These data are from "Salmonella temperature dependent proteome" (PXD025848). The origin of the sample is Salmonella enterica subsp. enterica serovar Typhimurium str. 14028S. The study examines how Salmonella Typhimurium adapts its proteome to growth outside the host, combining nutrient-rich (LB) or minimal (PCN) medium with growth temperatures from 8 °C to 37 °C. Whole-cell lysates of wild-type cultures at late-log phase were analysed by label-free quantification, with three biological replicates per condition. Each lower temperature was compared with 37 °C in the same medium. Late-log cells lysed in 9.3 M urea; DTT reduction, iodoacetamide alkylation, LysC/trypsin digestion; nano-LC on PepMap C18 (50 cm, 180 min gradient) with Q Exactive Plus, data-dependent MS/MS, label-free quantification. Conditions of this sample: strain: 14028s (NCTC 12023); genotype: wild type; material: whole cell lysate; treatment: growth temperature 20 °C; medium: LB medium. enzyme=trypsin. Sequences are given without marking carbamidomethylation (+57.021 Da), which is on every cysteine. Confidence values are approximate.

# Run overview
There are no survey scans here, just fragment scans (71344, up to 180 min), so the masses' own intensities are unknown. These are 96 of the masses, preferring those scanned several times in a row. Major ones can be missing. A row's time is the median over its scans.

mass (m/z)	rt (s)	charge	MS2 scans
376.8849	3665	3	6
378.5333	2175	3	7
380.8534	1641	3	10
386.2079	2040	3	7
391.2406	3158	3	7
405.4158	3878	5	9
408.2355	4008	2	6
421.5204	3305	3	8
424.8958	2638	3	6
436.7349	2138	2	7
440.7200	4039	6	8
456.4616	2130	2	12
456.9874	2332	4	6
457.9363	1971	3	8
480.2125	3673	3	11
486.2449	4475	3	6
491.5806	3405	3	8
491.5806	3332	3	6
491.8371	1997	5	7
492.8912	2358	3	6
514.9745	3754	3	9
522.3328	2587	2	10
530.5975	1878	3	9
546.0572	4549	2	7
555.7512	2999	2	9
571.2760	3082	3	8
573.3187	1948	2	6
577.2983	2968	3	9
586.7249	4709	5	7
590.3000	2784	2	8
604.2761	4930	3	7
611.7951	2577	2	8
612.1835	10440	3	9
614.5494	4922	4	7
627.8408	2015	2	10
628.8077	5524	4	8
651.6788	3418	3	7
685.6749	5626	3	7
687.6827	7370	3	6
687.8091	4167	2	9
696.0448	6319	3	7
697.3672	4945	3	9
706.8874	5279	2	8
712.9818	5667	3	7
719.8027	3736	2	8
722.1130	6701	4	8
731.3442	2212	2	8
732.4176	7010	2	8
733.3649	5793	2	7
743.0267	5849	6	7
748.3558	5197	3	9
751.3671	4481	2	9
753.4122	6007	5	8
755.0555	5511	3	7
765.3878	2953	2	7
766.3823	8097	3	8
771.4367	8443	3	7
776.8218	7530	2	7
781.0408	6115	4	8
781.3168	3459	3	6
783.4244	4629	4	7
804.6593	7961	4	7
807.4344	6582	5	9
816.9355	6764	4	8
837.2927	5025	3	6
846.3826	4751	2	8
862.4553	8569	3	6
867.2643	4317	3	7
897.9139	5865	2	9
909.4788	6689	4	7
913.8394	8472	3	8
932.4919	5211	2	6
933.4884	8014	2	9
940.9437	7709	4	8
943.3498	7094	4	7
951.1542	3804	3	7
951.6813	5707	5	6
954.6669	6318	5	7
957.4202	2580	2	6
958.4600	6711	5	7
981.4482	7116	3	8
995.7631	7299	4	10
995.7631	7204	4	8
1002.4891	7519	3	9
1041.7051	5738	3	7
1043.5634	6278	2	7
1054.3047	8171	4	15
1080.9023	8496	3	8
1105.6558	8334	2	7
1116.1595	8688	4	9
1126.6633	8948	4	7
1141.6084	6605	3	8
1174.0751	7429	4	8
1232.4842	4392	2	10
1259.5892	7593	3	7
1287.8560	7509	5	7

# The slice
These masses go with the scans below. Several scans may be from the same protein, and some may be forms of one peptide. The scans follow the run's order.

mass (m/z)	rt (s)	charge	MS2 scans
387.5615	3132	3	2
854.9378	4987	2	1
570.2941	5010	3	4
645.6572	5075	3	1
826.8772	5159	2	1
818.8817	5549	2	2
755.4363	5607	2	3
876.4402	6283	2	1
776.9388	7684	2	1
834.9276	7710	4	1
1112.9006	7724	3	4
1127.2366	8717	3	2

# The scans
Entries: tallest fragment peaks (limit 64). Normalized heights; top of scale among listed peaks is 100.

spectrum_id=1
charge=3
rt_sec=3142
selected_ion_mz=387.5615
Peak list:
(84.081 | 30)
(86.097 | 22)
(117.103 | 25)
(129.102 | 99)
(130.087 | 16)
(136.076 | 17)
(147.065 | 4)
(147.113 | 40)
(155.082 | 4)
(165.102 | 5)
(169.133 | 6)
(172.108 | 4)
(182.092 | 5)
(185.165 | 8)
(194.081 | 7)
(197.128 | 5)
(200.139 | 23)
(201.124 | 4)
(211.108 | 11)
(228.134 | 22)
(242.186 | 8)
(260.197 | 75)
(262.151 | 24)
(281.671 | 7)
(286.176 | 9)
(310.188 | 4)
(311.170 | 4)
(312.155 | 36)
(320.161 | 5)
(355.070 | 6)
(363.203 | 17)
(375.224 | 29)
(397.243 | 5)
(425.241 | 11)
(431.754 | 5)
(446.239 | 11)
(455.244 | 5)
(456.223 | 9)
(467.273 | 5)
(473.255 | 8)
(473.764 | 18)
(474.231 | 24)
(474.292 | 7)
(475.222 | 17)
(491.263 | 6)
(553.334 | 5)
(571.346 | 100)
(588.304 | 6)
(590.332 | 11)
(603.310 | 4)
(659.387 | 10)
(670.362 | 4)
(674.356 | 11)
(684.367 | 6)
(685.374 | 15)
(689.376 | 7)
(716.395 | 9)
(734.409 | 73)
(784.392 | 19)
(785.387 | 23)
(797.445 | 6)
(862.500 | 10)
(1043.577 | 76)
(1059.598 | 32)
Match: VQAKYPVDLK
Confidence in the match: almost certain
Annotated peaks: 147.11: y1+; 260.20: y2+; 375.22: y3+; 474.29: y4+; 571.35: y5+; 286.18: y5++; 734.41: y6+; 862.50: y7+; 431.75: y7++; 467.27: y8++; 228.13: b2+; 590.33: b5+; 129.10: y1-H2O+; 130.09: y1-NH3+; 242.19: y2-H2O+; 553.33: y5-H2O+; 716.40: y6-H2O+; 211.11: b2-NH3+; 670.36: b6-NH3+; 200.14: a2+; 169.13: PV-CO internal; 197.13: PV internal; 312.16: PVD internal; 363.20: AKY internal; 425.24: PVDL internal; 475.22: YPVD internal; 491.26: QAKY internal; 84.08: K-NH3 immonium; 86.10: L/I immonium; 136.08: Y immonium

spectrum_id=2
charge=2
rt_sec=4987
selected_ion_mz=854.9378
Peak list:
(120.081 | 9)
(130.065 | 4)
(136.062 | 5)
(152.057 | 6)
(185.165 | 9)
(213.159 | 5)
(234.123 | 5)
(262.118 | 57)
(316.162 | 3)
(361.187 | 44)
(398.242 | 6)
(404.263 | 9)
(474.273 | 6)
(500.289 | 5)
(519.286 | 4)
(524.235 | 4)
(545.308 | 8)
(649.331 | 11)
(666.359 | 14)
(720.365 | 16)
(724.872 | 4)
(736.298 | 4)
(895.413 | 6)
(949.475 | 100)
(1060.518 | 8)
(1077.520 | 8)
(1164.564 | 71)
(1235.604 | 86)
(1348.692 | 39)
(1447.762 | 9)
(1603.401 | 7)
Match: FNVLASQPADFDRTK
Confidence in the match: almost certain
Annotated peaks: 404.26: y3+; 519.29: y4+; 666.36: y5+; 949.48: y8+; 1164.56: y10+; 1235.60: y11+; 1348.69: y12+; 1447.76: y13+; 262.12: b2+; 361.19: b3+; 474.27: b4+; 545.31: b5+; 649.33: y5-NH3+; 1060.52: y9-NH3+; 234.12: a2+; 185.17: VL-CO internal; 213.16: VL internal; 398.24: NVLA internal; 120.08: F immonium

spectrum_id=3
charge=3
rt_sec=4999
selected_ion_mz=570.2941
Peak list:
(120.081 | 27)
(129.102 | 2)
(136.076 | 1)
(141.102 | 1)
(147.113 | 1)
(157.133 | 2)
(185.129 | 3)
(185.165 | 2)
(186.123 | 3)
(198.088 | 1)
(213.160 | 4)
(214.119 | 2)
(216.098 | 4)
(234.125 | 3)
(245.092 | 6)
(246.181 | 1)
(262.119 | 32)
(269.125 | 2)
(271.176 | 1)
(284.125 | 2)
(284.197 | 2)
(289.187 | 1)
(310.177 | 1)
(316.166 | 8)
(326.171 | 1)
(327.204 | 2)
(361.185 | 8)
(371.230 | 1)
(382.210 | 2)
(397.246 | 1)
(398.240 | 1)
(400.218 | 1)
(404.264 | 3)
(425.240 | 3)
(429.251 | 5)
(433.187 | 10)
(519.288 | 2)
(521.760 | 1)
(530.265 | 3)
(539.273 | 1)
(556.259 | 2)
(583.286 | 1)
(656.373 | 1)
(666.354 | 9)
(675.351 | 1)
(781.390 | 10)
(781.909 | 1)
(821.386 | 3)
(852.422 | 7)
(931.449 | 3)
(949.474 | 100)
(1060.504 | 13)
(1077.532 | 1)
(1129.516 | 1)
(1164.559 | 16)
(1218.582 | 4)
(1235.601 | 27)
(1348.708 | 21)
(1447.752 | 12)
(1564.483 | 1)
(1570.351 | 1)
The same neutral mass as scan 2, in a different charge state and at about the same time. Recurring here: scan 2's b3+, y3+, y4+, y5+, y8+, y10+, y11+ and y13+.
Match: FNVLASQPADFDRTK
Confidence in the match: almost certain
Annotated peaks: 147.11: y1+; 404.26: y3+; 519.29: y4+; 666.35: y5+; 781.39: y6+; 852.42: y7+; 949.47: y8+; 1077.53: y9+; 539.27: y9++; 1164.56: y10+; 1235.60: y11+; 1447.75: y13+; 262.12: b2+; 361.19: b3+; 129.10: y1-H2O+; 1060.50: y9-NH3+; 530.27: y9-H2O++; 1218.58: y11-NH3+; 245.09: b2-NH3+; 234.13: a2+; 157.13: LA-CO internal; 185.13: LA internal; 185.17: VL-CO internal; 186.12: NV-CO internal; 198.09: SQ-H2O internal; 213.16: VL internal; 214.12: NV internal; 216.10: SQ internal; 284.13: PAD internal; 284.20: VLA internal; 327.20: NVL internal; 371.23: VLAS internal; 398.24: NVLA internal; 400.22: LASQ internal; 120.08: F immonium

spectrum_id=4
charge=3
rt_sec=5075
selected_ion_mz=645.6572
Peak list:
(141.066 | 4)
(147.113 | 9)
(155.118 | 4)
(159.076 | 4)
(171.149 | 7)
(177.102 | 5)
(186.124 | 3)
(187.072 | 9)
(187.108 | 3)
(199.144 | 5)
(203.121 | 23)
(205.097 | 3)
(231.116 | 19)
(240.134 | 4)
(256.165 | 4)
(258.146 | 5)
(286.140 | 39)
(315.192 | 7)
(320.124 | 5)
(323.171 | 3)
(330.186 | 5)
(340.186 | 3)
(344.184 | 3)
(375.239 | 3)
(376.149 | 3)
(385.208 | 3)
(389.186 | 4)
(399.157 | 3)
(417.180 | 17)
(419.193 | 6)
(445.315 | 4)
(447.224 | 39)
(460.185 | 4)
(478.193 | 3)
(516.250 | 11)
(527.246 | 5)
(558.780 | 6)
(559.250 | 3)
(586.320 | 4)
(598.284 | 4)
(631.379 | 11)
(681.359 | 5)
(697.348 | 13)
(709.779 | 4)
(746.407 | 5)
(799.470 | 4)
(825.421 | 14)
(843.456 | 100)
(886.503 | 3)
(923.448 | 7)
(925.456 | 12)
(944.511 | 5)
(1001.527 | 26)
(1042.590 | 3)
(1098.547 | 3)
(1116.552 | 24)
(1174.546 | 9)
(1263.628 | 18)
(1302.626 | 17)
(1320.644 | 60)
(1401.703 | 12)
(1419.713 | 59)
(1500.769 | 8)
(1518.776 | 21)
Match: ADVMVVGFDGTPDGEKAVK
Confidence in the match: almost certain
Annotated peaks: 147.11: y1+; 445.32: y4+; 631.38: y6+; 746.41: y7+; 843.46: y8+; 944.51: y9+; 1001.53: y10+; 1116.55: y11+; 558.78: y11++; 1263.63: y12+; 1320.64: y13+; 1419.71: y14+; 1518.78: y15+; 825.42: y16++; 187.07: b2+; 286.14: b3+; 417.18: b4+; 516.25: b5+; 1098.55: y11-H2O+; 1302.63: y13-H2O+; 1401.70: y14-H2O+; 1500.77: y15-H2O+; 923.45: y18-H2O++; 159.08: a2+; 258.15: a3+; 389.19: a4+; 171.15: VV-CO internal; 177.10: GF-CO internal; 199.14: VV internal; 203.12: VM-CO internal; 205.10: GF internal; 231.12: VM internal; 256.17: VVG internal; 320.12: GFD internal; 330.19: VMV internal; 419.19: VGFD internal; 527.25: PDGEK internal; 598.28: PDGEKA internal

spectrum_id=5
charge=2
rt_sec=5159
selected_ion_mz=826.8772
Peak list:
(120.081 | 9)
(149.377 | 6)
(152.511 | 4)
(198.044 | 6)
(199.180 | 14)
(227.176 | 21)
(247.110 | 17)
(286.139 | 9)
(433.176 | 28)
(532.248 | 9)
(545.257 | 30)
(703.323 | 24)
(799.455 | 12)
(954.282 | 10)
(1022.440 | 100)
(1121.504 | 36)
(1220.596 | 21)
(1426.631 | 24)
Match: ADVM(ox)VVGFDGTPDGEK
Confidence in the match: highly likely
Annotated peaks: 545.26: y5+; 703.32: y7+; 1022.44: y10+; 1121.50: y11+; 1220.60: y12+; 286.14: b3+; 433.18: b4+; 532.25: b5+; 247.11: VM(ox) internal; 120.08: F immonium

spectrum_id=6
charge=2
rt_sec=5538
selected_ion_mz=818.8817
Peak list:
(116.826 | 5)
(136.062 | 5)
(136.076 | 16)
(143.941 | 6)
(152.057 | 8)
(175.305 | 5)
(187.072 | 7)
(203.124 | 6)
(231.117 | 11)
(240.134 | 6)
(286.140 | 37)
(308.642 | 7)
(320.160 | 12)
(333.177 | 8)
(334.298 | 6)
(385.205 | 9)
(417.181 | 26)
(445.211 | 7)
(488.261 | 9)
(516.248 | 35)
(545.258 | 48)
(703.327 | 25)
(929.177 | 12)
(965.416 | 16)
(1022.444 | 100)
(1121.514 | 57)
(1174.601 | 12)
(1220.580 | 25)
Against scan 5, this peptide measures about 15.99 Da lighter. Recurring here: scan 5's b3+, y5+, y7+, y10+, y11+ and y12+. Moved by the same mass: that scan's b4+ to 417.18, b5+ to 516.25.
Match: ADVMVVGFDGTPDGEK
Confidence in the match: almost certain
Annotated peaks: 333.18: y3+; 545.26: y5+; 703.33: y7+; 965.42: y9+; 1022.44: y10+; 1121.51: y11+; 1220.58: y12+; 187.07: b2+; 286.14: b3+; 417.18: b4+; 516.25: b5+; 203.12: VM-CO internal; 231.12: VM internal; 445.21: DVMV internal

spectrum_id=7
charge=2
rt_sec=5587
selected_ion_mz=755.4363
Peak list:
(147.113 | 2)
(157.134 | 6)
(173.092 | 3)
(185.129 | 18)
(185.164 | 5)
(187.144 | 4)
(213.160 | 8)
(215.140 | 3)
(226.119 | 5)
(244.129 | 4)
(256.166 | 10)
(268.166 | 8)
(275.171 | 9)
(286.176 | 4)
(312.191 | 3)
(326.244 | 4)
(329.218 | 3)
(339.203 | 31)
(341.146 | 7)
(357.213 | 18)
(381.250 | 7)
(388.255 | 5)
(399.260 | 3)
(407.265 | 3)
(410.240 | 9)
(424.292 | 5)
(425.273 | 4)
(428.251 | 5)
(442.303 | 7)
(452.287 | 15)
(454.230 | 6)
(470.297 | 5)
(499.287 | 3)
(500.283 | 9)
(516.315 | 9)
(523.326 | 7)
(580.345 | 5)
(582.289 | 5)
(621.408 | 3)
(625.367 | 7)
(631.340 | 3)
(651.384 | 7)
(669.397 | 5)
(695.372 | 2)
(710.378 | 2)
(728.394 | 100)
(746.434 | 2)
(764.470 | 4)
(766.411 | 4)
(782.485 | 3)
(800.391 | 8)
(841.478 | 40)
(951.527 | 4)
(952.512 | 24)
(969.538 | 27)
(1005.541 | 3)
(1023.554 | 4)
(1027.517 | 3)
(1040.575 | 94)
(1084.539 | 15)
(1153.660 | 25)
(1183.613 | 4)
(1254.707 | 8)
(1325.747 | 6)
Match: LAATIAQLPDQIGAK
Confidence in the match: almost certain
Annotated peaks: 147.11: y1+; 275.17: y3+; 388.26: y4+; 516.32: y5+; 631.34: y6+; 728.39: y7+; 841.48: y8+; 969.54: y9+; 1040.58: y10+; 1153.66: y11+; 1254.71: y12+; 1325.75: y13+; 185.13: b2+; 256.17: b3+; 357.21: b4+; 470.30: b5+; 669.40: b7+; 782.49: b8+; 499.29: y5-NH3+; 710.38: y7-H2O+; 951.53: y9-H2O+; 952.51: y9-NH3+; 1023.55: y10-NH3+; 339.20: b4-H2O+; 452.29: b5-H2O+; 523.33: b6-H2O+; 651.38: b7-H2O+; 764.47: b8-H2O+; 157.13: a2+; 329.22: a4+; 442.30: a5+; 746.43: p-H2O++; 173.09: AT internal; 187.14: TI-CO internal; 215.14: TI internal; 226.12: AAT-H2O internal; 244.13: AAT internal; 268.17: ATI-H2O internal; 286.18: ATI internal; 341.15: PDQ internal; 410.24: AQLP internal; 454.23: QLPD internal; 582.29: PDQIGA internal
Probably co-isolated: VILVGNLGQDPEVR, charge 2, m/z 754.93; its peaks: 213.16: b2+; 326.24: b3+; 500.28: y4+; 800.39: y7+; 1027.52: y9+; 1084.54: y10+; 1183.61: y11+

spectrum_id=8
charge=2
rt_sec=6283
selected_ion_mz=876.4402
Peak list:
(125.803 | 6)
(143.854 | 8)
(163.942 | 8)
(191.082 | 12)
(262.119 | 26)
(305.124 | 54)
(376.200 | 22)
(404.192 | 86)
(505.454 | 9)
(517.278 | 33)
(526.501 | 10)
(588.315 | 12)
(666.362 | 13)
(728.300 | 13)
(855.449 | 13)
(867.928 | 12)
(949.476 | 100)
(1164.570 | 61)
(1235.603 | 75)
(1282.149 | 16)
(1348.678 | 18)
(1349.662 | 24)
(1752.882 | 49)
Relative to scan 2, this peptide measures about 43.00 Da heavier. The peaks in common include scan 2's y5+, y8+, y10+, y11+ and y12+. Moved by the same mass: that scan's b2+ to 305.12, b3+ to 404.19, b4+ to 517.28, b5+ to 588.32.
Match: (carb)-FNVLASQPADFDRTK
Confidence in the match: highly likely
Annotated peaks: 666.36: y5+; 949.48: y8+; 1164.57: y10+; 1235.60: y11+; 1348.68: y12+; 191.08: b1+; 305.12: b2+; 404.19: b3+; 517.28: b4+; 588.32: b5+; 376.20: a3+; 867.93: p-NH3++

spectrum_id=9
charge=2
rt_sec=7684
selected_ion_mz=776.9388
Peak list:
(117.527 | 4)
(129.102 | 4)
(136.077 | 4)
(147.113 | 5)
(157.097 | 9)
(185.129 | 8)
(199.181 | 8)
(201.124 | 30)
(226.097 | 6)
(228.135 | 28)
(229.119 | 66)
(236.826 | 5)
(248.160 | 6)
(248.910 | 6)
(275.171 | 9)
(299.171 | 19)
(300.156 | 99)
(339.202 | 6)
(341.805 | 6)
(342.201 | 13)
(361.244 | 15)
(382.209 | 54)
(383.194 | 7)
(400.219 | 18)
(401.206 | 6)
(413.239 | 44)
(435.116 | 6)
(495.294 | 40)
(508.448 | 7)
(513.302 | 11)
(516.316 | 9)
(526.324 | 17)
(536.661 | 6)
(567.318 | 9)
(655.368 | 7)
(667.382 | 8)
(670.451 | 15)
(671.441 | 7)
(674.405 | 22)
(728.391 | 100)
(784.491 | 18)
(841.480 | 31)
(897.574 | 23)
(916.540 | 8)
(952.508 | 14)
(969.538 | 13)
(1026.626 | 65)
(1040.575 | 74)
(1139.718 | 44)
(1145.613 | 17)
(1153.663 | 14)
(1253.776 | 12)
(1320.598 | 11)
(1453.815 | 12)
Against scan 7, this peptide measures about 43.01 Da heavier. Shared peaks include that scan's y1+, y3+, y5+, y7+, y8+, y9+, y10+ and y11+. Shifted by that mass: that scan's b2+ to 228.14, b3+ to 299.17, b4+ to 400.22, b5+ to 513.30.
Match: (carb)-LAATIAQLPDQIGAK
Confidence in the match: highly likely
Annotated peaks: 147.11: y1+; 275.17: y3+; 516.32: y5+; 728.39: y7+; 841.48: y8+; 969.54: y9+; 1040.58: y10+; 1153.66: y11+; 157.10: b1+; 228.14: b2+; 299.17: b3+; 400.22: b4+; 513.30: b5+; 201.12: y2-NH3+; 952.51: y9-NH3+; 382.21: b4-H2O+; 495.29: b5-H2O+; 129.10: a1+; 185.13: IA internal; 339.20: QLP internal

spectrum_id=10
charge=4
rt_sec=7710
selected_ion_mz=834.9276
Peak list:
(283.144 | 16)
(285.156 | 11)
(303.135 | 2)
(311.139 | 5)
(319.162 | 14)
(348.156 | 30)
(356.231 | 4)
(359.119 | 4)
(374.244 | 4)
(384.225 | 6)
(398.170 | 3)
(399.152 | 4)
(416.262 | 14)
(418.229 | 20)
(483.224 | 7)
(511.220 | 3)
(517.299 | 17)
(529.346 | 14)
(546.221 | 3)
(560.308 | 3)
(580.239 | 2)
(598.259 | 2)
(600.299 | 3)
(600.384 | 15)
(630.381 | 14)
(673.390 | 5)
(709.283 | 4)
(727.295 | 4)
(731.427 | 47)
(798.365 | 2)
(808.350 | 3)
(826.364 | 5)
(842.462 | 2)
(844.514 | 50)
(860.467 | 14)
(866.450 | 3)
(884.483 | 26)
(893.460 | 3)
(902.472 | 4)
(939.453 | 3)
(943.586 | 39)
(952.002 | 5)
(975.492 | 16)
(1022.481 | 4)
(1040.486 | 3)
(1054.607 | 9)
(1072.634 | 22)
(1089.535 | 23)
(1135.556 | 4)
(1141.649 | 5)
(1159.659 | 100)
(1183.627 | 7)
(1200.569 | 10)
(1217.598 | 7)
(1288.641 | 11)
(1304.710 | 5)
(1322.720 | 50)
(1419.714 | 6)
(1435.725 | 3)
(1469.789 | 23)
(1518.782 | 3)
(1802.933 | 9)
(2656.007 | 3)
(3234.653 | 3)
Match: GLNVMQNLLTAHPDVQAVFAQNDEMALGALR
Confidence in the match: highly likely
Annotated peaks: 416.26: y4+; 529.35: y5+; 600.38: y6+; 731.43: y7+; 860.47: y8+; 975.49: y9+; 1089.54: y10+; 1217.60: y11+; 1288.64: y12+; 285.16: b3+; 384.23: b4+; 866.45: b16++; 1802.93: b17+; 842.46: y8-H2O+; 1200.57: y11-NH3+; 600.30: y11-H2O++; 893.46: b17-NH3++; 356.23: a4+; 359.12: NDE internal
Probably co-isolated: AEFYSEVLTLVVDGK, charge 2, m/z 835.44; its peaks: 319.16: y3+; 348.16: b3+; 418.23: y4+; 511.22: b4+; 517.30: y5+; 630.38: y6+; 727.30: b6+; 826.36: b7+; 844.51: y8+; 939.45: b8+; 943.59: y9+; 1072.63: y10+; 1159.66: y11+; 1322.72: y12+; 1469.79: y13+

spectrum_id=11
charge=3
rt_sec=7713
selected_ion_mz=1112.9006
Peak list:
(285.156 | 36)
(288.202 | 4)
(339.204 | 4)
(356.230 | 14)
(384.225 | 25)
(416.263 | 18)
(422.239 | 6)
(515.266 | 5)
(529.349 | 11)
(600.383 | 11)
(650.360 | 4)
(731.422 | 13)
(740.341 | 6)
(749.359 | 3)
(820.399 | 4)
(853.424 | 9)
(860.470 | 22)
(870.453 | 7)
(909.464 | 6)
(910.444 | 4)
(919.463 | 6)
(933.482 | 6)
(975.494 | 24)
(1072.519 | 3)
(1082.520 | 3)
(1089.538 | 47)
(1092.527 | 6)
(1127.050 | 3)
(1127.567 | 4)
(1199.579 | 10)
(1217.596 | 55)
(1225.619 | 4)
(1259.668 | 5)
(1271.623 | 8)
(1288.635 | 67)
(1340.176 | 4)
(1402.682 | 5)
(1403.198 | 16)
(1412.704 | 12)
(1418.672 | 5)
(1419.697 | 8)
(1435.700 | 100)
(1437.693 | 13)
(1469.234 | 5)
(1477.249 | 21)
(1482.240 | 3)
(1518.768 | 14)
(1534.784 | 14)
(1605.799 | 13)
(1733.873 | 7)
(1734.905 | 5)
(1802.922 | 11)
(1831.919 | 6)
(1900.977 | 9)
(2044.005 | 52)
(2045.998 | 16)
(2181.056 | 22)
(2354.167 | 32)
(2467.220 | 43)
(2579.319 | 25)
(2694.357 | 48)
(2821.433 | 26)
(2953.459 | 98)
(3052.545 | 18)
The same neutral mass as scan 10, in a different charge state and at about the same time. Recurring here: that scan's y5+, y6+, y7+, y8+, y9+, y10+, y11+ and y12+.
Match: GLNVMQNLLTAHPDVQAVFAQNDEMALGALR
Confidence in the match: almost certain
Annotated peaks: 288.20: y2+; 416.26: y4+; 529.35: y5+; 600.38: y6+; 731.42: y7+; 860.47: y8+; 975.49: y9+; 1089.54: y10+; 1217.60: y11+; 1288.64: y12+; 1435.70: y13+; 1534.78: y14+; 1605.80: y15+; 1733.87: y16+; 1127.05: y21++; 2354.17: y22+; 2467.22: y23+; 2694.36: y25+; 2953.46: y27+; 1477.25: y27++; 3052.55: y28+; 285.16: b3+; 384.23: b4+; 515.27: b5+; 870.45: b8+; 1802.92: b17+; 1072.52: y10-NH3+; 1199.58: y11-H2O+; 1271.62: y12-NH3+; 1418.67: y13-NH3+; 1082.52: y20-H2O++; 1225.62: y23-NH3++; 1403.20: y26-NH3++; 740.34: b7-NH3+; 853.42: b8-NH3+; 356.23: a4+

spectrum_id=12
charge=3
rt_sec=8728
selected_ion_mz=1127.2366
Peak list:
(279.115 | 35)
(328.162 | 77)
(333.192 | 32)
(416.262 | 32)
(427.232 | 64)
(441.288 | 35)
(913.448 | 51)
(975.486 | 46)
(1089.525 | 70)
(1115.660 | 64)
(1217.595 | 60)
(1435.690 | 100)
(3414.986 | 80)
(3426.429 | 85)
Match: (carb)-GLNVMQNLLTAHPDVQAVFAQNDEMALGALR
Confidence in the match: less likely
Annotated peaks: 416.26: y4+; 975.49: y9+; 1089.53: y10+; 1217.60: y11+; 1435.69: y13+; 328.16: b3+; 427.23: b4+; 913.45: b8+

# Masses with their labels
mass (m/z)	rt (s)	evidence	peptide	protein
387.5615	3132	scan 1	VQAKYPVDLK	rbsB
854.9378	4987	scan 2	FNVLASQPADFDRTK	rbsB
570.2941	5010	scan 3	FNVLASQPADFDRTK	rbsB
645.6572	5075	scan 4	ADVMVVGFDGTPDGEKAVK	rbsB
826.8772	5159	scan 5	ADVM(ox)VVGFDGTPDGEK	rbsB
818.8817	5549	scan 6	ADVMVVGFDGTPDGEK	rbsB
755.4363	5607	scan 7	LAATIAQLPDQIGAK	rbsB
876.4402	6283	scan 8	(carb)-FNVLASQPADFDRTK	rbsB
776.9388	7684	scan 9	(carb)-LAATIAQLPDQIGAK	rbsB
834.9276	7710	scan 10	GLNVMQNLLTAHPDVQAVFAQNDEMALGALR	rbsB
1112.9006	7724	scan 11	GLNVMQNLLTAHPDVQAVFAQNDEMALGALR	rbsB
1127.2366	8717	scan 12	(carb)-GLNVMQNLLTAHPDVQAVFAQNDEMALGALR (only a guess)	rbsB, if the peptide is right

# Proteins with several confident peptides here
- Scans 1, 2, 3, 4, 5, 6, 7, 8, 9, 10 and 11: 6 peptides of Ribose import binding protein RbsB (rbsB, P0A2C5). These scans cover residues 179-224, 232-250, 254-268 and 282-291 of its 296 residues. Scan 12 may belong here too.